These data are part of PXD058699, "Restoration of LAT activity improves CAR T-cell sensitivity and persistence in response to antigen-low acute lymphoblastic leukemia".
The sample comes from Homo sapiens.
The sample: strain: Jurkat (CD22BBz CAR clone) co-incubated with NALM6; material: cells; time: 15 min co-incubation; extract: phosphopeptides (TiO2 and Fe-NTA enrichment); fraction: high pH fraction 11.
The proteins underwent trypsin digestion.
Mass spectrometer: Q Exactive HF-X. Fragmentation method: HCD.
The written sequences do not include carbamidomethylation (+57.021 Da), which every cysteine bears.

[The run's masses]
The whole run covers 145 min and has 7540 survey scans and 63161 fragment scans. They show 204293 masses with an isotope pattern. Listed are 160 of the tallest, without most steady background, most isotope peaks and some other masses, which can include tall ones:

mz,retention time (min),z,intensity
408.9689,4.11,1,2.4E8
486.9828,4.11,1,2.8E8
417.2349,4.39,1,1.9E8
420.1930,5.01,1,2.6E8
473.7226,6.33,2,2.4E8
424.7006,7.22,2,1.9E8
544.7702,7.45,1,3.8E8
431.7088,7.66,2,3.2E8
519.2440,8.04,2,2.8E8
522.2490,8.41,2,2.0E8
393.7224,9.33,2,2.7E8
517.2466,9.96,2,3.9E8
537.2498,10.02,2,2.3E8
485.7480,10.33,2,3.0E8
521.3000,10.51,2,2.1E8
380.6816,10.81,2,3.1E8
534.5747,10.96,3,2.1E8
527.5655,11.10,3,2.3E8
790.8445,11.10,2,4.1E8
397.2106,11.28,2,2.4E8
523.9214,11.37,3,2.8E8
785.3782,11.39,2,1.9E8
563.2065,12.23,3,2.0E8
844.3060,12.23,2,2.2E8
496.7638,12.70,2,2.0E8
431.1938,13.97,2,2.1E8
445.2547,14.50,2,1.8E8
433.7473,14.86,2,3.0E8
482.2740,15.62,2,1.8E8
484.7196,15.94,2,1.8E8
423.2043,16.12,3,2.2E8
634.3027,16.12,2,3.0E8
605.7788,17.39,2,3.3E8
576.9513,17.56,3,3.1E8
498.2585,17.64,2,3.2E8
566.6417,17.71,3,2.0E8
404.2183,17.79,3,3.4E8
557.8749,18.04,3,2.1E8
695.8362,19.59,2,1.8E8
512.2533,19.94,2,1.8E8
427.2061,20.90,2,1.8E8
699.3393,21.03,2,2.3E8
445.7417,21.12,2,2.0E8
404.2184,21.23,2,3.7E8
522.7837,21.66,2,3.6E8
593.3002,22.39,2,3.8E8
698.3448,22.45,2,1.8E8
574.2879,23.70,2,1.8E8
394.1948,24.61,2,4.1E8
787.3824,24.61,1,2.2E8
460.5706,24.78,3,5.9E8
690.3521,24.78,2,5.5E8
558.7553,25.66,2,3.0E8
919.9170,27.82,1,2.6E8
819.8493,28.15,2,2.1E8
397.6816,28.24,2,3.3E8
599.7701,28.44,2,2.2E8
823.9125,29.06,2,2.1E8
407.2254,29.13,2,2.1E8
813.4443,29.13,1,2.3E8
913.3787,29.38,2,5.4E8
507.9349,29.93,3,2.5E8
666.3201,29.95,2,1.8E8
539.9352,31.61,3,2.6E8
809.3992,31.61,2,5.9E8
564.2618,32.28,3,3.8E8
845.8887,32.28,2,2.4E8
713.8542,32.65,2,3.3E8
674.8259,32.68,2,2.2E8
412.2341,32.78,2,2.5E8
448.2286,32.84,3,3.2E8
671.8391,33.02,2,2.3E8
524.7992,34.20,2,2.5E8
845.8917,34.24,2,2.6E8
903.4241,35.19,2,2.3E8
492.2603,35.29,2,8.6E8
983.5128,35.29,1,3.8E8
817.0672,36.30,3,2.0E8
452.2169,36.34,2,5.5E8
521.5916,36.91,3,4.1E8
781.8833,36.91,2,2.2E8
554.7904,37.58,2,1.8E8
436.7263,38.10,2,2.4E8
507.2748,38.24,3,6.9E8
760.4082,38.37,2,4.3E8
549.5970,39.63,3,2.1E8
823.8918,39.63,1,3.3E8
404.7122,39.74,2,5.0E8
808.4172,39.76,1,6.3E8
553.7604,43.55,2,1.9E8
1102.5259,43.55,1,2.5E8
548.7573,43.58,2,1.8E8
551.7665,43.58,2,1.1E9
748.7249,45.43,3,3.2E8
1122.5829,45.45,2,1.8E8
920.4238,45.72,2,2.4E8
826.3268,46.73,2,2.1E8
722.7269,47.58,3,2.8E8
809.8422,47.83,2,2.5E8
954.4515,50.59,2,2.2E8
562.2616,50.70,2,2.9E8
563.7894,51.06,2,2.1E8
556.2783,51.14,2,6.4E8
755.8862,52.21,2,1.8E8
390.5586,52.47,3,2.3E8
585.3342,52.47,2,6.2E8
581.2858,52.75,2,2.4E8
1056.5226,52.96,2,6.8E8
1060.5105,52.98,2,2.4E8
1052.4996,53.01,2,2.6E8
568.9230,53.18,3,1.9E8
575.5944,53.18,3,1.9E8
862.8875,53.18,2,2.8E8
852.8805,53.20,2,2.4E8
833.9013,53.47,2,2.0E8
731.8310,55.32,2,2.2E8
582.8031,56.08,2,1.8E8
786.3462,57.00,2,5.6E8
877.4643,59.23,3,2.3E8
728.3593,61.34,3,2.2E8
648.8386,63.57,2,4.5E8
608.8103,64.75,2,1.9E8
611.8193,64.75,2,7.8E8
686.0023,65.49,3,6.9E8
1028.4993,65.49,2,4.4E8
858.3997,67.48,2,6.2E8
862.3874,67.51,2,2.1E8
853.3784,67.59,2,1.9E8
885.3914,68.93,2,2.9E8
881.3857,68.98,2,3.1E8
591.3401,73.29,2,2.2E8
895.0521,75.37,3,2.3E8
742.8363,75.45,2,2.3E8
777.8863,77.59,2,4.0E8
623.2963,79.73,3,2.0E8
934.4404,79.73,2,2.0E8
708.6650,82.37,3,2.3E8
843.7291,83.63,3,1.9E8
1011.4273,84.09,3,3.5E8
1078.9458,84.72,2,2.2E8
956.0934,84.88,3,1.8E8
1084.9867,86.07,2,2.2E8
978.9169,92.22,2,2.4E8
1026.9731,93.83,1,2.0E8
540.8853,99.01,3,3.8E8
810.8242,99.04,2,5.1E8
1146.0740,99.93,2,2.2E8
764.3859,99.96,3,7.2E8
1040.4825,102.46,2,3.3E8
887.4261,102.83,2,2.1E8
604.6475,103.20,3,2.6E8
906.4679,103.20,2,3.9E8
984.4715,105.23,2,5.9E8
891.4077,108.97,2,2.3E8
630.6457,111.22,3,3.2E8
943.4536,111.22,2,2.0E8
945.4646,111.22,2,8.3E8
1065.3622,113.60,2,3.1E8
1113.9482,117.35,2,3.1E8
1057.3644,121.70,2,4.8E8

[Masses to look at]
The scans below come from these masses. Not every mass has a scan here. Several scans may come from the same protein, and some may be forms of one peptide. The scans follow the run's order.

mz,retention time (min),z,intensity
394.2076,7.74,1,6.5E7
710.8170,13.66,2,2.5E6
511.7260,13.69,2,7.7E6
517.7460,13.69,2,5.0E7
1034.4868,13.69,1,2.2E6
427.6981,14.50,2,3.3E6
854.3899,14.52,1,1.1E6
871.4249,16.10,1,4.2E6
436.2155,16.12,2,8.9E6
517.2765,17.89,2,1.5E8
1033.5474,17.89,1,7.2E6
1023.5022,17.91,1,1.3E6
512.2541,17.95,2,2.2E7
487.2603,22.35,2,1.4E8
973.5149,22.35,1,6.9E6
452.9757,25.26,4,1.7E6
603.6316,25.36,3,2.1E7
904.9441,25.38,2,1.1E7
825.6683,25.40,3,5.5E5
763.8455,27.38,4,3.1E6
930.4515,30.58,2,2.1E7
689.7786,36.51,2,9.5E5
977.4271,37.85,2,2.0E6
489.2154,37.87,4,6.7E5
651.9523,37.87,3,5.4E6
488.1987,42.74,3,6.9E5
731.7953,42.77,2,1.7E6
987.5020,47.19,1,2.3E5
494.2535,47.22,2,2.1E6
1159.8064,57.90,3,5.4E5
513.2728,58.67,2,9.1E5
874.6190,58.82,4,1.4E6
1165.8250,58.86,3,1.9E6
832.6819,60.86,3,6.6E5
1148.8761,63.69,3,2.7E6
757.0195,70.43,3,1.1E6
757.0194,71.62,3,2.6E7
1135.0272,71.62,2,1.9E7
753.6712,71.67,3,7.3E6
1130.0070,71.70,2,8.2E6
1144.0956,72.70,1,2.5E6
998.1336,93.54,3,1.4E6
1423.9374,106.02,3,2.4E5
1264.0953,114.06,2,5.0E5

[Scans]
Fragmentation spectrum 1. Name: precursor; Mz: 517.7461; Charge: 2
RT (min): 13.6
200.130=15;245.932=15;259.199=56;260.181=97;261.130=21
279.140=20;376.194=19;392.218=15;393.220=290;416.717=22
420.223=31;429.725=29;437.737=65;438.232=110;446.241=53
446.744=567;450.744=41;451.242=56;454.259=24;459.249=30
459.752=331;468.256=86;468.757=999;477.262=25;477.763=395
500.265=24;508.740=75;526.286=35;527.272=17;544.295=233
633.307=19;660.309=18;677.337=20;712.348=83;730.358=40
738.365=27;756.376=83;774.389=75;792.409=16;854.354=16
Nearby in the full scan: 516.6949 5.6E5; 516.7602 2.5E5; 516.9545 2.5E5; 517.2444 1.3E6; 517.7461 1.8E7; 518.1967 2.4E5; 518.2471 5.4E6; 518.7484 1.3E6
Peptide matches:
* R(+6.02)PNTS(+79.97)PDR(+6.02) | 0.95
* R(+6.02)PNT(+79.97)SPDR(+6.02) | 0.05
These differ only in where the modification sits.
From: Zinc finger CCCH domain-containing protein 18 (ZC3H18, Q86VM9)
Peaks accounted for (best match): 468.757 is precursor-H3PO4 2+, 393.220 is y3, 544.295 is b5-H3PO4, 260.181 is b2, 756.376 is b7-H3PO4, 774.389 is y7-H3PO4, 508.740 is precursor-H2O 2+, 279.140 is y2-NH3, 677.337 is y6-H3PO4, 376.194 is y3-NH3, 854.354 is b7

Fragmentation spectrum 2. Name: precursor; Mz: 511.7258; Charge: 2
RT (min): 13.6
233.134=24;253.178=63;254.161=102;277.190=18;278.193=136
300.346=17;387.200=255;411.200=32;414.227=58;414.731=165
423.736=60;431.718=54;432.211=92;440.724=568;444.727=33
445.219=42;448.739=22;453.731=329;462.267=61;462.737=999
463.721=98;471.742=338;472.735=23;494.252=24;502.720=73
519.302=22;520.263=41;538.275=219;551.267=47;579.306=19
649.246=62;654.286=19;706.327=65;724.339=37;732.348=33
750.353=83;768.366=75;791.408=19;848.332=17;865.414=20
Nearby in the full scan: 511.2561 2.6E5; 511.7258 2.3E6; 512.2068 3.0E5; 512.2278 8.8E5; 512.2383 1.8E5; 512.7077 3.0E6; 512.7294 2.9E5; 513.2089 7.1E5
Peptide matches:
* RPNTS(+79.97)PDR | 0.95
From: Zinc finger CCCH domain-containing protein 18 (ZC3H18, Q86VM9)
Peaks accounted for: 462.737 is precursor-H3PO4 2+, 387.200 is y3, 538.275 is b5-H3PO4, 254.161 is b2, 750.353 is b7-H3PO4, 768.366 is y7-H3PO4, 502.720 is precursor-H2O 2+, 848.332 is b7

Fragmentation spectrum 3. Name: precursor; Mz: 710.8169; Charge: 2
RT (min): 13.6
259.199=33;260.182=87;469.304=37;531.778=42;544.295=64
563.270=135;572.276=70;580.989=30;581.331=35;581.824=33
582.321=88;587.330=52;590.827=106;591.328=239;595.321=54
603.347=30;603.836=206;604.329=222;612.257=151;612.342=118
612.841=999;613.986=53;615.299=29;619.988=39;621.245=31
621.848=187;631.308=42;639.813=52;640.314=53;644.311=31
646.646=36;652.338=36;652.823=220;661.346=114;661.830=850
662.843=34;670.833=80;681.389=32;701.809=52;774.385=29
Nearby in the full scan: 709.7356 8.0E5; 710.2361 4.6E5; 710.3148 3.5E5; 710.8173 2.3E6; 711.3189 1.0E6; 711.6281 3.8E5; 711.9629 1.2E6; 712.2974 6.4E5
Peptide matches:
* R(+6.02)PNTS(+79.97)PDR(+6.02)GS(+79.97)R(+6.02) | 0.65
* R(+6.02)PNT(+79.97)SPDR(+6.02)GS(+79.97)R(+6.02) | 0.10
* anything else | 0.25
These differ only in where the modification sits.
From: Zinc finger CCCH domain-containing protein 18 (ZC3H18, Q86VM9), if the peptide is right
Peaks accounted for (best match): 661.830 is precursor-H3PO4 2+, 260.182 is b2, 544.295 is b5-H3PO4, 701.809 is precursor-H2O 2+, 469.304 is y4-H3PO4, 681.389 is y6-H3PO4, 621.245 is y10-NH3 2+

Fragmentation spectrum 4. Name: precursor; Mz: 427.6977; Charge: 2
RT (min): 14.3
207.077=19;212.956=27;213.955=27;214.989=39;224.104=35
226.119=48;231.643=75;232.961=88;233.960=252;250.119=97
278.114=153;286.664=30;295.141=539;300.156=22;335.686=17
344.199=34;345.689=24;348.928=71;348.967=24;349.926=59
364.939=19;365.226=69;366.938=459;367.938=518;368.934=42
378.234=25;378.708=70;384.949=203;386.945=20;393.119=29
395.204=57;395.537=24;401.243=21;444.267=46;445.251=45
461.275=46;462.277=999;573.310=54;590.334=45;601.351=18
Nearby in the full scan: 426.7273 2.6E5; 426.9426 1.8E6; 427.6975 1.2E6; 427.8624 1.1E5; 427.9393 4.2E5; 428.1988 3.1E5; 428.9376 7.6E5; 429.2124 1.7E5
Peptide matches:
* S(+79.97)PQPPSR(+6.02) | 0.98
From: Zinc finger CCCH domain-containing protein 18 (ZC3H18, Q86VM9)
Peaks accounted for: 462.277 is y4, 295.141 is b3-H3PO4, 231.643 is y4 2+, 378.708 is precursor-H3PO4 2+, 365.226 is y3, 573.310 is y5-NH3, 226.119 is int. PQ, 444.267 is y4-H2O, 590.334 is y5, 445.251 is y4-NH3, 344.199 is y6 2+, 286.664 is y5-H2O 2+, 393.119 is b3, 335.686 is y6-NH3 2+

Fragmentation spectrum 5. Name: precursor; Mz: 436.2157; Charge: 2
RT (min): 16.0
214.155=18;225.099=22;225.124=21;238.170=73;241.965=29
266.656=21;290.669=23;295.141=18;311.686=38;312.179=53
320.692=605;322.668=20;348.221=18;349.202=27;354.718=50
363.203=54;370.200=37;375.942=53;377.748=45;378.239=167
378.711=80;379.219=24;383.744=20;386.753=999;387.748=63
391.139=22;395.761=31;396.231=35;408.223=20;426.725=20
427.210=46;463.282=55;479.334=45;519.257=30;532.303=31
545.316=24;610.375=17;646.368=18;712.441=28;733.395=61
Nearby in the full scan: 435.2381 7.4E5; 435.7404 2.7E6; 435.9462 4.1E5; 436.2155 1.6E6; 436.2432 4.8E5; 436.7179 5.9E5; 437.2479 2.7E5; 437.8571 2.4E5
Peptide matches:
* QLS(+79.97)PQSK(+4.03) | 0.90
From: Zinc finger CCCH domain-containing protein 18 (ZC3H18, Q86VM9)
Peaks accounted for: 238.170 is y2, 463.282 is y4, 427.210 is precursor-H2O 2+, 532.303 is y5-H3PO4, 349.202 is y3-NH3, 391.139 is b3-H2O, 266.656 is y5-H3PO4 2+, 225.124 is b2-NH3, 408.223 is b4-H3PO4, 214.155 is a2, 348.221 is y3-H2O

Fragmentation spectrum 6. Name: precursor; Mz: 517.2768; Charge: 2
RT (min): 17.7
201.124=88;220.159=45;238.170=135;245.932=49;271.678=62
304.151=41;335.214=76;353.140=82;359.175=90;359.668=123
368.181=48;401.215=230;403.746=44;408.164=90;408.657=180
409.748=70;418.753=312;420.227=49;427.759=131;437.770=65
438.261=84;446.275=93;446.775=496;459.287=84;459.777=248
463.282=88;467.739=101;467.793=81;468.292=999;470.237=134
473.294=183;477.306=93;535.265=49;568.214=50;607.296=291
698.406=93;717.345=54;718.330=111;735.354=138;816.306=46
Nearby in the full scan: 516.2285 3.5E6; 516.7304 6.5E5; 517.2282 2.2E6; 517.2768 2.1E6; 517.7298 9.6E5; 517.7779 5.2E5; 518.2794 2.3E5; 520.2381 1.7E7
Peptide matches:
* R(+6.02)QLS(+79.97)PQSK(+4.03) | 0.55
* anything else | 0.45
From: Zinc finger CCCH domain-containing protein 18 (ZC3H18, Q86VM9), if the peptide is right
Peaks accounted for: 468.292 is precursor-H3PO4 2+, 473.294 is b4-H3PO4, 238.170 is y2, 698.406 is b6-H3PO4, 463.282 is y4, 220.159 is y2-H2O

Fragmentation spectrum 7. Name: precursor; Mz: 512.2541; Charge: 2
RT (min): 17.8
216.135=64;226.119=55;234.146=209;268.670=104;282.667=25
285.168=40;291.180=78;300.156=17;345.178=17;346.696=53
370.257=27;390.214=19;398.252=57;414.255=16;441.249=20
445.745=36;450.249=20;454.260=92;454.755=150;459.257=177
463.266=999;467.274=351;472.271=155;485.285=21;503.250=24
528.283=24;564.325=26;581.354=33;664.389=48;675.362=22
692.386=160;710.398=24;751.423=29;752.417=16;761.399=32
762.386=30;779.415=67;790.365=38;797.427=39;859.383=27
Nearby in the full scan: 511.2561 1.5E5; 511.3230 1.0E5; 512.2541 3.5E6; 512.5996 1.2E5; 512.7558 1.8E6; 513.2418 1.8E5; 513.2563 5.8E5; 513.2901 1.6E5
Peptide matches:
* RQLS(+79.97)PQSK | 0.99
From: Zinc finger CCCH domain-containing protein 18 (ZC3H18, Q86VM9)
Peaks accounted for: 463.266 is precursor-H3PO4 2+, 467.274 is b4-H3PO4, 234.146 is y2, 459.257 is y4, 692.386 is b6-H3PO4, 779.415 is b7-H3PO4, 216.135 is y2-H2O, 398.252 is b3, 226.119 is int. PQ, 346.696 is b6-H3PO4 2+, 285.168 is b2, 790.365 is b6, 859.383 is b7-H2O, 370.257 is a3, 564.325 is b5-H3PO4, 282.667 is b5-H3PO4 2+, 528.283 is y5-H3PO4, 503.250 is precursor-H2O 2+, 441.249 is y4-H2O, 390.214 is b7-H3PO4 2+, 345.178 is y3-NH3

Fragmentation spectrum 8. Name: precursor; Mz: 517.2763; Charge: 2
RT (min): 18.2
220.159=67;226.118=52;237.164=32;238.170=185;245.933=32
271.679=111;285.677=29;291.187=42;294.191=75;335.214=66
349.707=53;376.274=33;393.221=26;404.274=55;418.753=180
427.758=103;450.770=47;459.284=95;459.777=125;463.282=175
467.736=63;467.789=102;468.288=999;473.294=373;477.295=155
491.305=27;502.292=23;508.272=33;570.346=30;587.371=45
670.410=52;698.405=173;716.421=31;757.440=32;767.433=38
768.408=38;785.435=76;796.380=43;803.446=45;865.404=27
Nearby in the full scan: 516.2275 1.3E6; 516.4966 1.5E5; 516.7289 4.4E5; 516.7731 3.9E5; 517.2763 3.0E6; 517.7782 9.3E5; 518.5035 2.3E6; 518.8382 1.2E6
Peptide matches:
* R(+6.02)QLS(+79.97)PQSK(+4.03) | 0.99
From: Zinc finger CCCH domain-containing protein 18 (ZC3H18, Q86VM9)
Peaks accounted for: 468.288 is precursor-H3PO4 2+, 473.294 is b4-H3PO4, 238.170 is y2, 463.282 is y4, 698.405 is b6-H3PO4, 785.435 is b7-H3PO4, 220.159 is y2-H2O, 404.274 is b3, 349.707 is b6-H3PO4 2+, 226.118 is int. PQ, 796.380 is b6, 291.187 is b2, 508.272 is precursor-H2O 2+, 376.274 is a3, 570.346 is b5-H3PO4, 285.677 is b5-H3PO4 2+, 865.404 is b7-H2O, 393.221 is b7-H3PO4 2+

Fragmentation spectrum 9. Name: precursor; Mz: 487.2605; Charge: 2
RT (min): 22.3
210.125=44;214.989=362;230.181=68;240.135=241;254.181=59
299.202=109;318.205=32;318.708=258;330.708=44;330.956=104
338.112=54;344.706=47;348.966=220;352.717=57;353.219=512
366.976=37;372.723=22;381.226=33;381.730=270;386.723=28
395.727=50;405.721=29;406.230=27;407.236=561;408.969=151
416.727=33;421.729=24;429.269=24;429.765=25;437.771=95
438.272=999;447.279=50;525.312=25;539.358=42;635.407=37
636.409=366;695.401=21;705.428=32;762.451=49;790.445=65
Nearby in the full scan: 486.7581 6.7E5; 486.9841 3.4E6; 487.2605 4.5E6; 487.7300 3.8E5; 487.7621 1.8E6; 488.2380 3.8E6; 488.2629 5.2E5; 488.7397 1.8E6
Peptide matches:
* LGS(+79.97)PK(+4.03)PER(+6.02) | 0.99
From: Zinc finger CCCH domain-containing protein 18 (ZC3H18, Q86VM9)
Peaks accounted for: 438.272 is precursor-H3PO4 2+, 407.236 is y3, 353.219 is y6-H3PO4 2+, 636.409 is y5, 381.730 is y7-H3PO4 2+, 318.708 is y5 2+, 240.135 is b3-H3PO4, 230.181 is int. PK(+4.03), 338.112 is b3, 762.451 is y7-H3PO4, 539.358 is y4, 705.428 is y6-H3PO4, 695.401 is b7-H3PO4

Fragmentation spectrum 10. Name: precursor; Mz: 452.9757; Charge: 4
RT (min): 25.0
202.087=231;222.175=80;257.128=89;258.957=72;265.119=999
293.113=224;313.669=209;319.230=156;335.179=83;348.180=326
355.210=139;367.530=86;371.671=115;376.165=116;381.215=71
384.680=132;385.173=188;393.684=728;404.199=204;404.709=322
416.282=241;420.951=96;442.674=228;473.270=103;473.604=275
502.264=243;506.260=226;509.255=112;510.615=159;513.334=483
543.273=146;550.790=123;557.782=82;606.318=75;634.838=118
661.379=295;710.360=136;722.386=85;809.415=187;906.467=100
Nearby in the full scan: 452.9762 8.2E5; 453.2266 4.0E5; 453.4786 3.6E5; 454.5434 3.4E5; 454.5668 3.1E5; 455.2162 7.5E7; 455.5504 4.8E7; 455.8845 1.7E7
Peptide matches:
* YEPSDK(+4.03)DR(+6.02)QS(+79.97)PPPAK(+4.03) | 0.98
From: Zinc finger CCCH domain-containing protein 18 (ZC3H18, Q86VM9)
Peaks accounted for: 265.119 is a2, 513.334 is y5, 661.379 is y12-H3PO4 2+, 416.282 is y4, 506.260 is y13 3+, 293.113 is b2, 319.230 is y3, 543.273 is y9 2+, 710.360 is y12 2+, 222.175 is y2

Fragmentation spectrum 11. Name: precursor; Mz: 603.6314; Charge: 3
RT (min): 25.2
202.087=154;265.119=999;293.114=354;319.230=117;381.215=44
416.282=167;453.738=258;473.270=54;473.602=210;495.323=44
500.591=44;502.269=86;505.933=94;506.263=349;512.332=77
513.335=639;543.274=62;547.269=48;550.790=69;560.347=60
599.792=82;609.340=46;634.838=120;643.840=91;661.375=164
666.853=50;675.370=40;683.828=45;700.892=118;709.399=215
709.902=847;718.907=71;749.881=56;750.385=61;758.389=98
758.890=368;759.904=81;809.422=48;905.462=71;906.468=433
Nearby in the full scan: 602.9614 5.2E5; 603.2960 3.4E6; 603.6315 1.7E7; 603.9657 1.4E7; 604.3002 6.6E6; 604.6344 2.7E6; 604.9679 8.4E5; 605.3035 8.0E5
Same neutral mass as scan 10, at another charge and at about the same time. Recurring here: that scan's b2, y3, y4, y5, y9 2+ and y13 3+.
Peptide matches:
* YEPSDK(+4.03)DR(+6.02)QS(+79.97)PPPAK(+4.03) | 0.99
From: Zinc finger CCCH domain-containing protein 18 (ZC3H18, Q86VM9)
Peaks accounted for: 265.119 is a2, 709.902 is y13-H3PO4 2+, 513.335 is y5, 758.890 is y13 2+, 293.114 is b2, 506.263 is y13 3+, 416.282 is y4, 661.375 is y12-H3PO4 2+, 319.230 is y3, 599.792 is b10-H3PO4 2+, 543.274 is y9 2+, 750.385 is y13-NH3 2+, 560.347 is y10-H3PO4 2+, 749.881 is y13-H2O 2+, 666.853 is y11 2+, 547.269 is int. PSDK(+4.03)D, 609.340 is y10 2+

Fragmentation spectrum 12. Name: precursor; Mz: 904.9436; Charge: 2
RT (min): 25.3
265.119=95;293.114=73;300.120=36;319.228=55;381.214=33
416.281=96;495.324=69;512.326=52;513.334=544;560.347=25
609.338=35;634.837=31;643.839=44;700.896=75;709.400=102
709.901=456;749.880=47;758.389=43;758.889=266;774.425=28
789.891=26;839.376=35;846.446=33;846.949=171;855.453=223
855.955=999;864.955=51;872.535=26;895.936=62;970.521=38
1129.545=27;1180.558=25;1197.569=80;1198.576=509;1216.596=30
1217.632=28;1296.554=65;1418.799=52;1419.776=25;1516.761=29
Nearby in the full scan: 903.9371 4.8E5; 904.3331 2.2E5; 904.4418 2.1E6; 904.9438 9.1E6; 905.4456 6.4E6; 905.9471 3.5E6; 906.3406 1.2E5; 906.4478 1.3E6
The same neutral mass as scan 11, at another charge and at about the same time. Recurring here: that scan's b2, y3, y4, y5, y10 2+ and y13 2+.
Peptide matches:
* YEPSDK(+4.03)DR(+6.02)QS(+79.97)PPPAK(+4.03) | 0.99
From: Zinc finger CCCH domain-containing protein 18 (ZC3H18, Q86VM9)
Peaks accounted for: 855.955 is precursor-H3PO4 2+, 513.334 is y5, 1198.576 is b10-H3PO4, 709.901 is y13-H3PO4 2+, 758.889 is y13 2+, 416.281 is y4, 265.119 is a2, 293.114 is b2, 1296.554 is b10, 895.936 is precursor-H2O 2+, 319.228 is y3, 1418.799 is y13-H3PO4, 749.880 is y13-H2O 2+, 970.521 is y8, 300.120 is int. PSD, 609.338 is y10 2+, 839.376 is b7, 1516.761 is y13, 774.425 is y14-H3PO4 2+, 1129.545 is b9, 872.535 is y8-H3PO4, 560.347 is y10-H3PO4 2+

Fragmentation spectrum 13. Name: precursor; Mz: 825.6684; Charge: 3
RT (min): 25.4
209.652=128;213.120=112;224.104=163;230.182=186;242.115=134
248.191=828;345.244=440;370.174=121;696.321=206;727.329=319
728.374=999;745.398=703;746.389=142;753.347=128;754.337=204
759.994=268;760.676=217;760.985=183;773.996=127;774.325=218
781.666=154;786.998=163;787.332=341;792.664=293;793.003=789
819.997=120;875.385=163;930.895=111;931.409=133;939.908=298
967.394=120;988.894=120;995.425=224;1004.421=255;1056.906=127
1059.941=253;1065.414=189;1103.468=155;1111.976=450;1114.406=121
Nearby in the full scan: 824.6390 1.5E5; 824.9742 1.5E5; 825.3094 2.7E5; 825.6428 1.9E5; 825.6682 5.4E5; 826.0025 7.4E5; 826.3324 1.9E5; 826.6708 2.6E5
Peptide matches:
* GPSQEEEDNHS(+79.97)DEEDR(+6.02)ASEPK(+4.03) | 0.45
* GPSQEEEDNHSDEEDR(+6.02)AS(+79.97)EPK(+4.03) | 0.45
These differ only in where the modification sits.
From: Zinc finger CCCH domain-containing protein 18 (ZC3H18, Q86VM9)
Peaks accounted for (best match): 248.191 is y2, 793.003 is precursor-H3PO4 3+, 1111.976 is y19-H3PO4 2+, 939.908 is y16-H3PO4 2+, 1004.421 is y17-H3PO4 2+, 696.321 is y12-H3PO4 2+, 1065.414 is b19-H3PO4 2+, 230.182 is y2-H2O, 875.385 is y15-H3PO4 2+, 224.104 is b3-H2O, 242.115 is b3, 753.347 is y13-H3PO4 2+, 1114.406 is b19 2+, 370.174 is b4, 819.997 is precursor-NH3 3+, 988.894 is y16 2+

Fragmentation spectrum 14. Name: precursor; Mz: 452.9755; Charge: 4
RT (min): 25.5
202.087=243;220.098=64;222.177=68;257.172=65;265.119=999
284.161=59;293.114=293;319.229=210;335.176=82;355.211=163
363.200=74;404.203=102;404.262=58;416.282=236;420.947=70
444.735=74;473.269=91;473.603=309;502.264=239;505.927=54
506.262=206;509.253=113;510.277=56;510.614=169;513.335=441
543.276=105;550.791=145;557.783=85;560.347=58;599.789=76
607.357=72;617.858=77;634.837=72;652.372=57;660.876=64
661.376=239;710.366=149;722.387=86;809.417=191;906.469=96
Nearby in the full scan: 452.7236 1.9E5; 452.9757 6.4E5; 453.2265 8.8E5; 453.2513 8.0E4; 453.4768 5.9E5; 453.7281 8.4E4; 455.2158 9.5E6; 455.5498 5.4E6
The same neutral mass as scan 12, in a different charge state and at about the same time. The peaks in common include scan 12's b2, y3, y4 and y5.
Peptide matches:
* YEPSDK(+4.03)DR(+6.02)QS(+79.97)PPPAK(+4.03) | 0.99
From: Zinc finger CCCH domain-containing protein 18 (ZC3H18, Q86VM9)
Peaks accounted for: 265.119 is a2, 513.335 is y5, 293.114 is b2, 661.376 is y12-H3PO4 2+, 416.282 is y4, 319.229 is y3, 506.262 is y13 3+, 710.366 is y12 2+, 543.276 is y9 2+, 617.858 is y11-H3PO4 2+, 599.789 is b10-H3PO4 2+, 222.177 is y2, 257.172 is y5 2+, 560.347 is y10-H3PO4 2+

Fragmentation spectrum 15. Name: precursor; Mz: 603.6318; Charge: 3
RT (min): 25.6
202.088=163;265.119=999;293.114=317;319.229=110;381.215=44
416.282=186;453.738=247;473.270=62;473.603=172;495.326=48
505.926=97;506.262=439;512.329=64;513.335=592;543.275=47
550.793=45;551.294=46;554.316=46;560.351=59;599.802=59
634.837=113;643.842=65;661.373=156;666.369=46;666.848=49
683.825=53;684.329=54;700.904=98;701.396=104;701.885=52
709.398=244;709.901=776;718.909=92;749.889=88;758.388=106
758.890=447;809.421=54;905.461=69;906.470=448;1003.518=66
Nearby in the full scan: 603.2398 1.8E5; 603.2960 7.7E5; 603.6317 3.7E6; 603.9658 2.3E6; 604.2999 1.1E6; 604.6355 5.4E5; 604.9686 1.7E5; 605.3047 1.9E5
Same neutral mass as scan 10, at another charge. Recurring here: that scan's b2, y3, y4, y5, y9 2+ and y13 3+.
Peptide matches:
* YEPSDK(+4.03)DR(+6.02)QS(+79.97)PPPAK(+4.03) | 0.99
From: Zinc finger CCCH domain-containing protein 18 (ZC3H18, Q86VM9)
Peaks accounted for: 265.119 is a2, 709.901 is y13-H3PO4 2+, 513.335 is y5, 758.890 is y13 2+, 506.262 is y13 3+, 293.114 is b2, 416.282 is y4, 661.373 is y12-H3PO4 2+, 319.229 is y3, 749.889 is y13-H2O 2+, 560.351 is y10-H3PO4 2+, 666.848 is y11 2+, 543.275 is y9 2+

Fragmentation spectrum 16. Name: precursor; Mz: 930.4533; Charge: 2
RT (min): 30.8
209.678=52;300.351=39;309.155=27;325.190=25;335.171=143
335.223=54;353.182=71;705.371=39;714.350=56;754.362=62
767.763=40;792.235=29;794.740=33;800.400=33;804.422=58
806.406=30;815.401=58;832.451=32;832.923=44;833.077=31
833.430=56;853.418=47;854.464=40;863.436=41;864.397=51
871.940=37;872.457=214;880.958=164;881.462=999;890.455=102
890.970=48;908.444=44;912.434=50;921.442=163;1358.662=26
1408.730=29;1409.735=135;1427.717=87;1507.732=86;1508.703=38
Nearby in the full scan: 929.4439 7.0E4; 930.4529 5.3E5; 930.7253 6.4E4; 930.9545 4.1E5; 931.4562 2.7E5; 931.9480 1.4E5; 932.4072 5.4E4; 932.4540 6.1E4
Peptide matches:
* PGPTPSGTNVGSSGR(+6.02)S(+79.97)PSK(+4.03) | 0.80
* PGPTPSGTNVGS(+79.97)SGR(+6.02)SPSK(+4.03) | 0.05
* PGPTPSGTNVGSS(+79.97)GR(+6.02)SPSK(+4.03) | 0.05
These differ only in where the modification sits.
From: Protein transport protein Sec61 subunit beta (SEC61B, P60468)
Peaks accounted for (best match): 881.462 is precursor-H3PO4 2+, 921.442 is precursor-H2O 2+, 335.171 is b4-H2O, 1409.735 is y15-H3PO4, 1427.717 is b16-H3PO4, 1507.732 is y15, 353.182 is b4, 754.362 is y15 2+, 804.422 is y17-H3PO4 2+, 714.350 is b16-H3PO4 2+, 833.430 is y18-H3PO4 2+ isotope, 335.223 is y3, 853.418 is y17 2+, 832.923 is y18-H3PO4 2+, 908.444 is b10, 854.464 is y9-H3PO4, 705.371 is y15-H3PO4 2+, 806.406 is b18-H3PO4 2+, 1358.662 is b15, 325.190 is a4

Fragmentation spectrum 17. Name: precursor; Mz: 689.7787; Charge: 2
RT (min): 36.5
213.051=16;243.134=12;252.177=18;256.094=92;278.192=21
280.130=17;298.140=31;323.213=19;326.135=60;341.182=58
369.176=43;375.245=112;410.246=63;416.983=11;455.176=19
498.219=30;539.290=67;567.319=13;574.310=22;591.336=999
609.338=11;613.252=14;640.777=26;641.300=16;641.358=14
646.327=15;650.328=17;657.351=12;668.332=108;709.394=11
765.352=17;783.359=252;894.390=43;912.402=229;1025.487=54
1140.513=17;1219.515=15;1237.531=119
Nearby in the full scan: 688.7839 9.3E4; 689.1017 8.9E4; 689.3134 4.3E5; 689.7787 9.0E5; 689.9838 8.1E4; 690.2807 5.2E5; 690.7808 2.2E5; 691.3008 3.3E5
Peptide matches:
* AS(+79.97)DLEDEESAAR(+6.02) | 0.99
From: Zinc finger CCCH domain-containing protein 18 (ZC3H18, Q86VM9)
Peaks accounted for: 783.359 is y7, 912.402 is y8, 668.332 is y6, 256.094 is b3-H3PO4, 539.290 is y5, 410.246 is y4, 1025.487 is y9, 369.176 is b4-H3PO4, 894.390 is y8-H2O, 498.219 is b5-H3PO4, 323.213 is y3, 252.177 is y2, 765.352 is y7-H2O, 1140.513 is y10, 650.328 is y6-H2O, 613.252 is b6-H3PO4, 243.134 is int. LE

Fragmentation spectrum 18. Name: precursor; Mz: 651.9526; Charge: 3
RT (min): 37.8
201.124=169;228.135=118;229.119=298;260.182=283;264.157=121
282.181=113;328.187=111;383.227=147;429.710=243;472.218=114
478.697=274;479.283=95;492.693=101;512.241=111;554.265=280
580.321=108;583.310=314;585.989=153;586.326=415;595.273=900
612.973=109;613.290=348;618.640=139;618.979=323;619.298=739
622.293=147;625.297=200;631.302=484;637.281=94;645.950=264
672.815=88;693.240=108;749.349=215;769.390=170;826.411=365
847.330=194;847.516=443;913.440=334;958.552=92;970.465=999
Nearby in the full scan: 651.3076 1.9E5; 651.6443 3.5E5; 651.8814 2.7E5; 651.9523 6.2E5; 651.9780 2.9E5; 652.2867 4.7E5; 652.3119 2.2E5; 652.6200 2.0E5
Peptide matches:
* LLIDPNCSGHS(+79.97)PRT(+79.97)AR | 0.85
* anything else | 0.15
From: Microprocessor complex subunit DGCR8 (DGCR8, Q8WYQ5)
Peaks accounted for: 970.465 is b9, 826.411 is b7, 913.440 is b8, 554.265 is b10 2+, 645.950 is precursor-H2O 3+, 749.349 is y6-H3PO4, 472.218 is y8-H3PO4 2+, 693.240 is y11-NH3 2+, 492.693 is y7 2+

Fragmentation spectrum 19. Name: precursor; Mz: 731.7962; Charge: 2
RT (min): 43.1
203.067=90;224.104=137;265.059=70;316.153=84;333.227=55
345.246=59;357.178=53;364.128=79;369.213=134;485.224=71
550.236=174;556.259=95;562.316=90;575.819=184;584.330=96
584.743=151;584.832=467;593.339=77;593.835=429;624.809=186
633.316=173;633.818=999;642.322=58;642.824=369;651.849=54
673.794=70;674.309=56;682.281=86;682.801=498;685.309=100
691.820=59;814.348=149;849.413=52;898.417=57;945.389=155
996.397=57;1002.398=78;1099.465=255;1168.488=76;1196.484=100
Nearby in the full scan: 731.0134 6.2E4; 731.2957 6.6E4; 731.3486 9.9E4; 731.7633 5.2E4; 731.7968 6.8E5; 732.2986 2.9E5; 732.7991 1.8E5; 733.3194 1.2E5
Peptide matches:
* VPS(+79.97)PGMEEAGCSR(+6.02) | 0.99
From: BRCA1-A complex subunit RAP80 (UIMC1, Q96RL1)
Peaks accounted for: 682.801 is precursor-H3PO4 2+, 1099.465 is y10, 550.236 is y10 2+, 945.389 is y8, 584.743 is y11-H3PO4 2+, 814.348 is y7, 685.309 is y6, 556.259 is y5, 364.128 is b3, 1168.488 is y11-H3PO4, 485.224 is y4

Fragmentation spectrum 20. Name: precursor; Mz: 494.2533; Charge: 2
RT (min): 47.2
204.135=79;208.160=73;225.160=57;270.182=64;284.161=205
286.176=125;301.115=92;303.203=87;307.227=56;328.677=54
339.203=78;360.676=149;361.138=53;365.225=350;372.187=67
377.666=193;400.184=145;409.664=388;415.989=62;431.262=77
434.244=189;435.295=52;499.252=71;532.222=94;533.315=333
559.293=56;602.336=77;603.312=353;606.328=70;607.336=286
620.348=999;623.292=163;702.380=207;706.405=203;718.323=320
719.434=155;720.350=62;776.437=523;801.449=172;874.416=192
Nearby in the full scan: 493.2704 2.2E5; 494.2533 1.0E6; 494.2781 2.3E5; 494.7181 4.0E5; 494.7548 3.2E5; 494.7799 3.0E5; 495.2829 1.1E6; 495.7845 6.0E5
Peptide matches:
* LGVSVS(+79.97)PSR(+6.02) | 0.98
From: Zinc finger CCCH domain-containing protein 18 (ZC3H18, Q86VM9)
Peaks accounted for: 620.348 is y6-H3PO4, 776.437 is y8-H3PO4, 365.225 is y3, 533.315 is y5-H3PO4, 718.323 is y6, 874.416 is y8, 434.244 is y4-H3PO4, 286.176 is int. VSV, 532.222 is y4, 339.203 is b4-H2O, 270.182 is b3

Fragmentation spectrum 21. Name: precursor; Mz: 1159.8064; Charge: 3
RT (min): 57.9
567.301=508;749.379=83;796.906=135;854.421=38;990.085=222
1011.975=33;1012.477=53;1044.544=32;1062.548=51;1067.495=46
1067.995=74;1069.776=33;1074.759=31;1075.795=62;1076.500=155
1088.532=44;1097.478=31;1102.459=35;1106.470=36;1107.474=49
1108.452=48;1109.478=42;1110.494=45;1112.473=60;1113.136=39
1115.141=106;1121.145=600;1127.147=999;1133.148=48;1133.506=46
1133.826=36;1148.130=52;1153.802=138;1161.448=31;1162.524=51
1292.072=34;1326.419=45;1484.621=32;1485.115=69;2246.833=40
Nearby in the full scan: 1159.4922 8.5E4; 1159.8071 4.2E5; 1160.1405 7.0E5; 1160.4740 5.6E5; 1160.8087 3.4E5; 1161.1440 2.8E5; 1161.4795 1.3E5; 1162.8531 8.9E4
Peptide matches:
* GPTSS(+79.97)PCEEEGDEGEEDRTSDLRDEASSVTR | 0.65
* GPTS(+79.97)SPCEEEGDEGEEDRTSDLRDEASSVTR | 0.15
* GPT(+79.97)SSPCEEEGDEGEEDRTSDLRDEASSVTR | 0.10
These differ only in where the modification sits.
From: Zinc finger CCCH domain-containing protein 18 (ZC3H18, Q86VM9)
Peaks accounted for (best match): 1127.147 is precursor-H3PO4 3+, 567.301 is y10 2+, 1076.500 is y19 2+, 1153.802 is precursor-H2O 3+, 796.906 is y14 2+, 749.379 is y7, 1067.995 is y19-NH3 2+, 1485.115 is y26 2+ isotope, 1012.477 is y18 2+ isotope, 1162.524 is y21 2+, 1108.452 is y29 3+, 1067.495 is y19-H2O 2+, 1326.419 is b12, 2246.833 is b21-H3PO4, 854.421 is y15 2+, 1011.975 is y18 2+, 1484.621 is y26 2+, 1074.759 is y28 3+

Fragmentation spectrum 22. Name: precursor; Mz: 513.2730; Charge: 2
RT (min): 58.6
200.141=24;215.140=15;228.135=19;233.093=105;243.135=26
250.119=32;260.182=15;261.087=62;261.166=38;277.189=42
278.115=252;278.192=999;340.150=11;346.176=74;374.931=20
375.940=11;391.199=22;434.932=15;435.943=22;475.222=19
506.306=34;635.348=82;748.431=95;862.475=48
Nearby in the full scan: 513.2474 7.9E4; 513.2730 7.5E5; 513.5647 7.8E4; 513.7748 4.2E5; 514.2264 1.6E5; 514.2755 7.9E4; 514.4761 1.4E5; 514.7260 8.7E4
Peptide matches:
* YNIELDPR(+6.02) | 0.99
From: Casein kinase II subunit alpha (CSNK2A1, P68400) (or a close relative)
Peaks accounted for: 278.192 is y2, 278.115 is b2, 748.431 is y6, 635.348 is y5, 261.087 is b2-NH3, 862.475 is y7, 261.166 is y2-NH3, 506.306 is y4, 250.119 is a2, 243.135 is int. IE, 200.141 is int. NI-CO, 391.199 is b3, 228.135 is int. NI, 260.182 is y2-H2O, 215.140 is int. IE-CO

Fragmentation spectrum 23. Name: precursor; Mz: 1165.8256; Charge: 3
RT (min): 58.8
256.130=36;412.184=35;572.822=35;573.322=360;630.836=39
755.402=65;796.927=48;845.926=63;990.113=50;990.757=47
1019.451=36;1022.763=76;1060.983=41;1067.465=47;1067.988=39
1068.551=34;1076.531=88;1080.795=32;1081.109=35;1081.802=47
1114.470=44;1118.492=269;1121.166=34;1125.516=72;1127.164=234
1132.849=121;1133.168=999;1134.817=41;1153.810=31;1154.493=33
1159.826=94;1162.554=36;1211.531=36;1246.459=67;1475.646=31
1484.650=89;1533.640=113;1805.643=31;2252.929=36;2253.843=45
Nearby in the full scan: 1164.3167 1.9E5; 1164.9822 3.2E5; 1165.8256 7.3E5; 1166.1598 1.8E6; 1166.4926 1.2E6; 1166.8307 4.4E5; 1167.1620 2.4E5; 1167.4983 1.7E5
Peptide matches:
* GPTSSPCEEEGDEGEEDR(+6.02)TS(+79.97)DLR(+6.02)DEASSVTR(+6.02) | 0.45
* GPTSSPCEEEGDEGEEDR(+6.02)T(+79.97)SDLR(+6.02)DEASSVTR(+6.02) | 0.45
These differ only in where the modification sits.
From: Zinc finger CCCH domain-containing protein 18 (ZC3H18, Q86VM9)
Peaks accounted for (best match): 1133.168 is precursor-H3PO4 3+, 573.322 is y10 2+, 1533.640 is y26 2+, 1159.826 is precursor-H2O 3+, 1484.650 is y26-H3PO4 2+, 1076.531 is y19-H3PO4 2+, 1125.516 is y19 2+, 1246.459 is b12, 755.402 is y7, 845.926 is y14 2+, 796.927 is y14-H3PO4 2+, 1114.470 is y29 3+, 1060.983 is y18 2+, 630.836 is y11 2+, 1211.531 is y21 2+, 256.130 is b3, 1162.554 is y21-H3PO4 2+, 412.184 is b5-H2O, 1805.643 is b17

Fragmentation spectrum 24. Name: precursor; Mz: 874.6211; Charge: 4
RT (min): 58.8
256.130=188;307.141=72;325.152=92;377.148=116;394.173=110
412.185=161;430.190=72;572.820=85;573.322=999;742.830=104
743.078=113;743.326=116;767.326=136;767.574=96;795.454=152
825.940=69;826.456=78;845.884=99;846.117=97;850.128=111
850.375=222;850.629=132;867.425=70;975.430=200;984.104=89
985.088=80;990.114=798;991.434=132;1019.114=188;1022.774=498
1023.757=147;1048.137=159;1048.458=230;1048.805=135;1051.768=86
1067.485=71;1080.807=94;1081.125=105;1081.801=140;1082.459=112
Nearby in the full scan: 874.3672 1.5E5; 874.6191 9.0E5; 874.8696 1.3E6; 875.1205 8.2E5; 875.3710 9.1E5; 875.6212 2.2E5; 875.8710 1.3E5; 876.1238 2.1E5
Peptide matches:
* GPTSS(+79.97)PCEEEGDEGEEDR(+6.02)TSDLR(+6.02)DEASSVTR(+6.02) | 0.20
* GPTSSPCEEEGDEGEEDR(+6.02)TS(+79.97)DLR(+6.02)DEASSVTR(+6.02) | 0.10
* GPTS(+79.97)SPCEEEGDEGEEDR(+6.02)TSDLR(+6.02)DEASSVTR(+6.02) | 0.05
* GPTSSPCEEEGDEGEEDR(+6.02)T(+79.97)SDLR(+6.02)DEASSVTR(+6.02) | 0.05
* anything else | 0.60
These differ only in where the modification sits.
From: Zinc finger CCCH domain-containing protein 18 (ZC3H18, Q86VM9), if the peptide is right
Peaks accounted for (best match): 573.322 is y10 2+, 850.375 is precursor-H3PO4 4+ isotope, 256.130 is b3, 412.185 is b5-H3PO4, 850.629 is precursor-H3PO4 4+ 2nd isotope, 850.128 is precursor-H3PO4 4+, 325.152 is b4-H2O, 1051.768 is y27 3+

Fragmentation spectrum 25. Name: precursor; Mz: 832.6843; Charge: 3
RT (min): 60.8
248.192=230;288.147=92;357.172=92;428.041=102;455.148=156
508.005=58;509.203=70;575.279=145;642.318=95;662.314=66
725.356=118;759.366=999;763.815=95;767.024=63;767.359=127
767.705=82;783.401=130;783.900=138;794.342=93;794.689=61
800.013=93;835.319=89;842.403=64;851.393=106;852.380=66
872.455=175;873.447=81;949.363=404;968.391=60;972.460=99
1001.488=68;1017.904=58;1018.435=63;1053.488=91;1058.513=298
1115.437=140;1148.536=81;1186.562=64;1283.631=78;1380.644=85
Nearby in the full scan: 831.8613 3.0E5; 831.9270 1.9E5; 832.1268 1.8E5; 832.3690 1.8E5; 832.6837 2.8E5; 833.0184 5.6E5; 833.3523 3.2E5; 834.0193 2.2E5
Peptide matches:
* MRS(+79.97)PPGENPS(+79.97)PQGELPSPESSR | 0.99
From: Zinc finger protein 496 (ZNF496, Q96IT1)
Peaks accounted for: 759.366 is y7, 949.363 is b8, 1058.513 is y10, 872.455 is y8, 455.148 is b3, 575.279 is y5, 1115.437 is b10-H3PO4, 725.356 is y14-H3PO4 2+, 851.393 is b8-H3PO4, 972.460 is y19-H3PO4 2+, 642.318 is y12 2+, 763.815 is b14-H3PO4 2+, 800.013 is precursor-H3PO4 3+, 357.172 is b3-H3PO4, 288.147 is b2, 835.319 is b7, 1283.631 is y12, 1001.488 is y9, 662.314 is y6, 1186.562 is y11

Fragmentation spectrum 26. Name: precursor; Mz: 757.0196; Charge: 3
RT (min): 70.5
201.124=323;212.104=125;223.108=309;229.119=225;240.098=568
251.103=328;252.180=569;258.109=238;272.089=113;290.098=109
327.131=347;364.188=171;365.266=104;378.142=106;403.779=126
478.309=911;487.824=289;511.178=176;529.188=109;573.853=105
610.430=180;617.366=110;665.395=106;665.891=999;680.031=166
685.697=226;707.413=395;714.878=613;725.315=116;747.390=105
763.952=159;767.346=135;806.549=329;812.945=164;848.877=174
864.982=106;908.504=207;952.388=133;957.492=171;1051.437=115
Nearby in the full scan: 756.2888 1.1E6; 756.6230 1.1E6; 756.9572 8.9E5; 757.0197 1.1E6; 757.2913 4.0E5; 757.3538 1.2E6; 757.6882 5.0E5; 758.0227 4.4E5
Peptide matches:
* EQSSDLT(+79.97)PSGDVS(+79.97)PVK(+4.03)PLSR(+6.02) | 0.85
* anything else | 0.15
From: Microprocessor complex subunit DGCR8 (DGCR8, Q8WYQ5)
Peaks accounted for: 665.891 is y13-H3PO4 2+, 478.309 is y4, 714.878 is y13 2+, 240.098 is b2-H2O, 327.131 is b3-H2O, 806.549 is y7, 201.124 is int. LS, 487.824 is y9-H3PO4 2+, 258.109 is b2, 229.119 is int. DL, 610.430 is y5, 957.492 is y18-H3PO4 2+, 812.945 is y15-H3PO4 2+, 403.779 is y7 2+, 272.089 is int. SSD-H2O, 617.366 is y12-H3PO4 2+, 529.188 is b5-H2O, 290.098 is int. SSD, 573.853 is y11-H3PO4 2+

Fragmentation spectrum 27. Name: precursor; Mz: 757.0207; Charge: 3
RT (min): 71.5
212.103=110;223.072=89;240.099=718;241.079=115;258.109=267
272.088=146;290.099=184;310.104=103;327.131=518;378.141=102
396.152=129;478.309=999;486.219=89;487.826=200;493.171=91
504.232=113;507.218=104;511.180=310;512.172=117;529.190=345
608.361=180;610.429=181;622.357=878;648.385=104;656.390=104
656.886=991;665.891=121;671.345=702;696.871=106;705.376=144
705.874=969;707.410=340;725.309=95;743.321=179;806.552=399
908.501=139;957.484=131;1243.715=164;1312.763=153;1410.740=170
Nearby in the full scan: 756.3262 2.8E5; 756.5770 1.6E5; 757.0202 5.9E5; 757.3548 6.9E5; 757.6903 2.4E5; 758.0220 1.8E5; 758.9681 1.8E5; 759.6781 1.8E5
Same precursor as scan 26. A modification may sit on another residue here, which would move the fragments between the two sites. Recurring here: that scan's b2, y4, y5 and y7.
Peptide matches:
* EQSSDLTPS(+79.97)GDVS(+79.97)PVK(+4.03)PLSR(+6.02) | 0.55
* EQSSDLT(+79.97)PSGDVS(+79.97)PVK(+4.03)PLSR(+6.02) | 0.25
* anything else | 0.20
These differ only in where the modification sits.
From: Microprocessor complex subunit DGCR8 (DGCR8, Q8WYQ5)
Peaks accounted for (best match): 478.309 is y4, 705.874 is y13-H3PO4 2+, 240.099 is b2-H2O, 327.131 is b3-H2O, 806.552 is y7, 529.190 is b5-H2O, 258.109 is b2, 487.826 is y9-H3PO4 2+, 290.099 is int. SSD, 610.429 is y5, 743.321 is b7-H2O, 1410.740 is y13-H3PO4, 272.088 is int. SSD-H2O, 957.484 is y18-H3PO4 2+, 241.079 is b2-NH3

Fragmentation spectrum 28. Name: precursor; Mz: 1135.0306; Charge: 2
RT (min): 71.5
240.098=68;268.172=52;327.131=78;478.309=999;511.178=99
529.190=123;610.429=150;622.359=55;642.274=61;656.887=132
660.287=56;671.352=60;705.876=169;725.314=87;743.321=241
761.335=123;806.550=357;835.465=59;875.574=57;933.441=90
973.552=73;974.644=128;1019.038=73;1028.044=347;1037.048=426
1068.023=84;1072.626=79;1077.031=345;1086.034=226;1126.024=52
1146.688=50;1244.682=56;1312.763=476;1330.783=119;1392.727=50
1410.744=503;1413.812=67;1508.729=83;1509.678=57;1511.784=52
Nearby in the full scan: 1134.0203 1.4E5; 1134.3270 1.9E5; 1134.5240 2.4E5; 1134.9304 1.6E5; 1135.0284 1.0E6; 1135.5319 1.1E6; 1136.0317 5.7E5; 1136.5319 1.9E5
Same neutral mass as scan 26, at another charge. A modification may sit on another residue here, which would move the fragments between the two sites. Shared peaks include that scan's y4, y5 and y7.
Peptide matches:
* EQSSDLTPS(+79.97)GDVS(+79.97)PVK(+4.03)PLSR(+6.02) | 0.90
From: Microprocessor complex subunit DGCR8 (DGCR8, Q8WYQ5)
Peaks accounted for: 478.309 is y4, 1410.744 is y13-H3PO4, 806.550 is y7, 743.321 is b7-H2O, 1086.034 is precursor-H3PO4 2+, 705.876 is y13-H3PO4 2+, 610.429 is y5, 974.644 is y9-H3PO4, 761.335 is b7, 529.190 is b5-H2O, 1508.729 is y13, 1072.626 is y9, 327.131 is b3-H2O, 973.552 is y8, 240.098 is b2-H2O, 642.274 is b6-H2O, 875.574 is y8-H3PO4, 1244.682 is y11, 660.287 is b6, 1126.024 is precursor-H2O 2+, 268.172 is y2, 1511.784 is y14-H3PO4, 1146.688 is y11-H3PO4

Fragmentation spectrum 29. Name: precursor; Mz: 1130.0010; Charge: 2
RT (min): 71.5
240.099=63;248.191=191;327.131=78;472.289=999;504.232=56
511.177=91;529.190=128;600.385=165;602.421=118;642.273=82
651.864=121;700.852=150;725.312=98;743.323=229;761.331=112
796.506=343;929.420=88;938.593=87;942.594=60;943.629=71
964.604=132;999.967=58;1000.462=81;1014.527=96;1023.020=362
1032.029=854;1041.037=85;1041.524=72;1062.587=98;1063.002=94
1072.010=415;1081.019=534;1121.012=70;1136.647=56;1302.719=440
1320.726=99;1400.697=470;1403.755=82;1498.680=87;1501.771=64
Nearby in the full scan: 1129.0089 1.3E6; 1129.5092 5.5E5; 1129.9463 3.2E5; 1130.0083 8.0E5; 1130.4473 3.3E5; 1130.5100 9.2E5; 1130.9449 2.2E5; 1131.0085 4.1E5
Compared with scan 28, the neutral mass is about 10.06 Da lighter. The peaks in common include that scan's b7. Shifted by that mass: that scan's y7 to 796.506, y9 to 1062.587, y13 to 1498.680.
Peptide matches:
* EQSSDLTPS(+79.97)GDVS(+79.97)PVKPLSR | 0.90
From: Microprocessor complex subunit DGCR8 (DGCR8, Q8WYQ5)
Peaks accounted for: 472.289 is y4, 1081.019 is precursor-H3PO4 2+, 1400.697 is y13-H3PO4, 796.506 is y7, 743.323 is b7-H2O, 600.385 is y5, 700.852 is y13-H3PO4 2+, 964.604 is y9-H3PO4, 529.190 is b5-H2O, 761.331 is b7, 1062.587 is y9, 1498.680 is y13, 642.273 is b6-H2O, 327.131 is b3-H2O, 1121.012 is precursor-H2O 2+, 240.099 is b2-H2O, 1136.647 is y11-H3PO4

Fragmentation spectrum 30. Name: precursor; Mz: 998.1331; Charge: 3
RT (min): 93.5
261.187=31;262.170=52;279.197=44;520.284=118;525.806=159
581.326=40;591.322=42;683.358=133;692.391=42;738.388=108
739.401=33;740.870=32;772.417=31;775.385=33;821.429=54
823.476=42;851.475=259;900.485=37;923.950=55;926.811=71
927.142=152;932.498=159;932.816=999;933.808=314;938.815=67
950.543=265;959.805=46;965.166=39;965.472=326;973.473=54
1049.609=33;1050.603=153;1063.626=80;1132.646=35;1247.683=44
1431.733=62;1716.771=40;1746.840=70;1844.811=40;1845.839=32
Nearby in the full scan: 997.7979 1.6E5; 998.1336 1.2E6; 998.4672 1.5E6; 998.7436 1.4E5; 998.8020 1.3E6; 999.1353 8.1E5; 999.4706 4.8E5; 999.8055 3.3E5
Peptide matches:
* R(+6.02)LEDAFIVIS(+79.97)DS(+79.97)DGEEPK(+4.03)EENGLQK(+4.03) | 0.99
From: BRCA1-A complex subunit RAP80 (UIMC1, Q96RL1)
Peaks accounted for: 965.472 is precursor-H3PO4 3+, 950.543 is b8, 851.475 is b7, 525.806 is y9 2+, 1050.603 is y9, 683.358 is y12 2+, 520.284 is b4, 738.388 is b6, 1063.626 is b9, 821.429 is y7, 262.170 is y2-NH3, 279.197 is y2, 1247.683 is b11-H3PO4, 591.322 is b5, 692.391 is y6, 823.476 is a7, 581.326 is y10-H2O 2+, 1844.811 is b16-H3PO4, 1132.646 is b10-H3PO4, 775.385 is y14-H3PO4 2+, 740.870 is y13 2+, 261.187 is y2-H2O

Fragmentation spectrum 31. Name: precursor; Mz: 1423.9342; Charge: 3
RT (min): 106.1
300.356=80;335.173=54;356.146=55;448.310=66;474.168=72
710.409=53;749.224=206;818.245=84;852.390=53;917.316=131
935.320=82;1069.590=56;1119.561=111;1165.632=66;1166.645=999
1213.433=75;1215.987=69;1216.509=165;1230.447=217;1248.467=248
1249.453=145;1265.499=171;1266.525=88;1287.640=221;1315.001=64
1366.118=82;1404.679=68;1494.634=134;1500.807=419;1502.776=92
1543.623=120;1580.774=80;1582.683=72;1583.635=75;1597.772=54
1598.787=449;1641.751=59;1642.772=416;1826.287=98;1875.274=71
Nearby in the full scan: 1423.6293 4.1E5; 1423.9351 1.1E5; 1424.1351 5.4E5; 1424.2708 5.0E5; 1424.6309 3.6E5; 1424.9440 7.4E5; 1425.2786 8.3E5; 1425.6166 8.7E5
Peptide matches:
* DEAS(+79.97)S(+79.97)VTR(+6.02)ELDEHELDYDEEVPEEPAPAVQEDEAEK(+4.03) | 0.30
* DEAS(+79.97)SVT(+79.97)R(+6.02)ELDEHELDYDEEVPEEPAPAVQEDEAEK(+4.03) | 0.10
* DEASS(+79.97)VT(+79.97)R(+6.02)ELDEHELDYDEEVPEEPAPAVQEDEAEK(+4.03) | 0.10
* anything else | 0.50
These differ only in where the modification sits.
From: Zinc finger CCCH domain-containing protein 18 (ZC3H18, Q86VM9), if the peptide is right
Peaks accounted for (best match): 1642.772 is y15, 1287.640 is y12, 1265.499 is b21-H3PO4 2+, 1119.561 is y10, 1215.987 is b20-H3PO4 2+, 852.390 is y7

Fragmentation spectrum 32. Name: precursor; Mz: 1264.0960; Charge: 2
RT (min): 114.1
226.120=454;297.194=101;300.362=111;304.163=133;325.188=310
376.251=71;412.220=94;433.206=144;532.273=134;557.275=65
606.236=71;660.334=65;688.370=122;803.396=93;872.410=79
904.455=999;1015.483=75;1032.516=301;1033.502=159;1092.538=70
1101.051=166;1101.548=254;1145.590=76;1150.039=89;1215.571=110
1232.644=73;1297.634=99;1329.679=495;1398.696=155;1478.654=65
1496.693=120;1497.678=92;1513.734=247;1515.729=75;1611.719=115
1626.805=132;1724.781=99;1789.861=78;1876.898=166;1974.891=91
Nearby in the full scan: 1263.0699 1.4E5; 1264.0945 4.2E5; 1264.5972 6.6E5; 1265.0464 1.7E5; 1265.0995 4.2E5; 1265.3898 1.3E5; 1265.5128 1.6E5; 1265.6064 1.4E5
Peptide matches:
* EVPQVSYLDS(+79.97)PSLQPFQVEER | 0.99
From: Zinc finger protein 496 (ZNF496, Q96IT1)
Peaks accounted for: 904.455 is y7, 1329.679 is y11, 226.120 is int. PQ, 325.188 is int. VPQ, 1032.516 is y8, 1101.548 is y19-H3PO4 2+ isotope, 1513.734 is y13-H3PO4, 1876.898 is y16-H3PO4, 1101.051 is y19-H3PO4 2+, 1398.696 is y12-H3PO4, 433.206 is y3, 532.273 is y4, 304.163 is y2, 1626.805 is y14-H3PO4, 688.370 is int. PQVSYL, 1496.693 is y12, 1611.719 is y13, 1724.781 is y14, 412.220 is int. PQVS, 803.396 is b7, 1974.891 is y16, 1150.039 is y19 2+, 1145.590 is y9, 1015.483 is y8-NH3, 1478.654 is b13-NH3, 660.334 is y5

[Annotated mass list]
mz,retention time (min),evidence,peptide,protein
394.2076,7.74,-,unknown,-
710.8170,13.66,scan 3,R(+6.02)PNTS(+79.97)PDR(+6.02)GS(+79.97)R(+6.02) (uncertain),"ZC3H18, if the peptide is right"
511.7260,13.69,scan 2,RPNTS(+79.97)PDR,ZC3H18
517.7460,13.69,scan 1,R(+6.02)PNTS(+79.97)PDR(+6.02) (site uncertain),ZC3H18
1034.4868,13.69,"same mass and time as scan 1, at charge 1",R(+6.02)PNTS(+79.97)PDR(+6.02) (site uncertain),ZC3H18
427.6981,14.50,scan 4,S(+79.97)PQPPSR(+6.02),ZC3H18
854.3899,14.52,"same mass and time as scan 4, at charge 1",S(+79.97)PQPPSR(+6.02),ZC3H18
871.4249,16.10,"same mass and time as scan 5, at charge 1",QLS(+79.97)PQSK(+4.03),ZC3H18
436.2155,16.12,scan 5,QLS(+79.97)PQSK(+4.03),ZC3H18
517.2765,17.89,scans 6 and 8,R(+6.02)QLS(+79.97)PQSK(+4.03),ZC3H18
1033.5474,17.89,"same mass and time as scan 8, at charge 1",R(+6.02)QLS(+79.97)PQSK(+4.03),ZC3H18
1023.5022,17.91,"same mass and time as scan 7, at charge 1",RQLS(+79.97)PQSK,ZC3H18
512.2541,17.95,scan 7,RQLS(+79.97)PQSK,ZC3H18
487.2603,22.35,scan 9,LGS(+79.97)PK(+4.03)PER(+6.02),ZC3H18
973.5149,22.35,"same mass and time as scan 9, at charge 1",LGS(+79.97)PK(+4.03)PER(+6.02),ZC3H18
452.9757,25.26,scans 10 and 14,YEPSDK(+4.03)DR(+6.02)QS(+79.97)PPPAK(+4.03),ZC3H18
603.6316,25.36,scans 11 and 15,YEPSDK(+4.03)DR(+6.02)QS(+79.97)PPPAK(+4.03),ZC3H18
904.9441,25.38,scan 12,YEPSDK(+4.03)DR(+6.02)QS(+79.97)PPPAK(+4.03),ZC3H18
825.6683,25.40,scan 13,GPSQEEEDNHS(+79.97)DEEDR(+6.02)ASEPK(+4.03) (site uncertain),ZC3H18
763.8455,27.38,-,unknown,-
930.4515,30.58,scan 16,PGPTPSGTNVGSSGR(+6.02)S(+79.97)PSK(+4.03) (site uncertain),SEC61B
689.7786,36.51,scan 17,AS(+79.97)DLEDEESAAR(+6.02),ZC3H18
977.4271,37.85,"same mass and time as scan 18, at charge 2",LLIDPNCSGHS(+79.97)PRT(+79.97)AR,DGCR8
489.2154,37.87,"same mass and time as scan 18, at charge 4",LLIDPNCSGHS(+79.97)PRT(+79.97)AR,DGCR8
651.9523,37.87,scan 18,LLIDPNCSGHS(+79.97)PRT(+79.97)AR,DGCR8
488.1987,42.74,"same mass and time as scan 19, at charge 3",VPS(+79.97)PGMEEAGCSR(+6.02),UIMC1
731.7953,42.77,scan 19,VPS(+79.97)PGMEEAGCSR(+6.02),UIMC1
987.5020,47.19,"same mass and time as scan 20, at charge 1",LGVSVS(+79.97)PSR(+6.02),ZC3H18
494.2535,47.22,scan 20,LGVSVS(+79.97)PSR(+6.02),ZC3H18
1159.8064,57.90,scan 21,GPTSS(+79.97)PCEEEGDEGEEDRTSDLRDEASSVTR (site uncertain),ZC3H18
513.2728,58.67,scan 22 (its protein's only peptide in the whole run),YNIELDPR(+6.02),CSNK2A1 (or a close relative) (rests on one peptide)
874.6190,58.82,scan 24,GPTSS(+79.97)PCEEEGDEGEEDR(+6.02)TSDLR(+6.02)DEASSVTR(+6.02) (only a guess),"ZC3H18, if the peptide is right"
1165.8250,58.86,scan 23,GPTSSPCEEEGDEGEEDR(+6.02)TS(+79.97)DLR(+6.02)DEASSVTR(+6.02) (site uncertain),ZC3H18
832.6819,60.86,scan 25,MRS(+79.97)PPGENPS(+79.97)PQGELPSPESSR,ZNF496
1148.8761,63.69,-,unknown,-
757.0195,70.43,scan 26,EQSSDLT(+79.97)PSGDVS(+79.97)PVK(+4.03)PLSR(+6.02),DGCR8
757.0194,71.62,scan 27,EQSSDLTPS(+79.97)GDVS(+79.97)PVK(+4.03)PLSR(+6.02) (site uncertain),DGCR8
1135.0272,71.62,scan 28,EQSSDLTPS(+79.97)GDVS(+79.97)PVK(+4.03)PLSR(+6.02),DGCR8
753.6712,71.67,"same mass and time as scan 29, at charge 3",EQSSDLTPS(+79.97)GDVS(+79.97)PVKPLSR,DGCR8
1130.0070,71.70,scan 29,EQSSDLTPS(+79.97)GDVS(+79.97)PVKPLSR,DGCR8
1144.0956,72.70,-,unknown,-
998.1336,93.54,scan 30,R(+6.02)LEDAFIVIS(+79.97)DS(+79.97)DGEEPK(+4.03)EENGLQK(+4.03),UIMC1
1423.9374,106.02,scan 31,DEAS(+79.97)S(+79.97)VTR(+6.02)ELDEHELDYDEEVPEEPAPAVQEDEAEK(+4.03) (only a guess),"ZC3H18, if the peptide is right"
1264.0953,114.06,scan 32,EVPQVSYLDS(+79.97)PSLQPFQVEER,ZNF496

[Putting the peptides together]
- Scans 1, 2, 4, 5, 7, 8, 9, 10, 11, 12, 13, 14, 15, 17, 20, 21 and 23: 10 peptides of Zinc finger CCCH domain-containing protein 18 (ZC3H18, Q86VM9). These scans cover residues 45-77, 91-121, 487-493, 529-537, 833-855, 866-873 and 890-897 of its 953 residues. Scans 3, 6, 24 and 31 may belong here too.
- Scans 18, 26, 27, 28 and 29: 2 peptides of Microprocessor complex subunit DGCR8 (DGCR8, Q8WYQ5). These scans cover residues 85-100 and 365-384 of its 773 residues.
- Scans 19 and 30: 2 peptides of BRCA1-A complex subunit RAP80 (UIMC1, Q96RL1). These scans cover residues 35-59 and 651-663 of its 719 residues.
- Scans 25 and 32: 2 peptides of Zinc finger protein 496 (ZNF496, Q96IT1). These scans cover residues 21-42 and 290-310 of its 587 residues.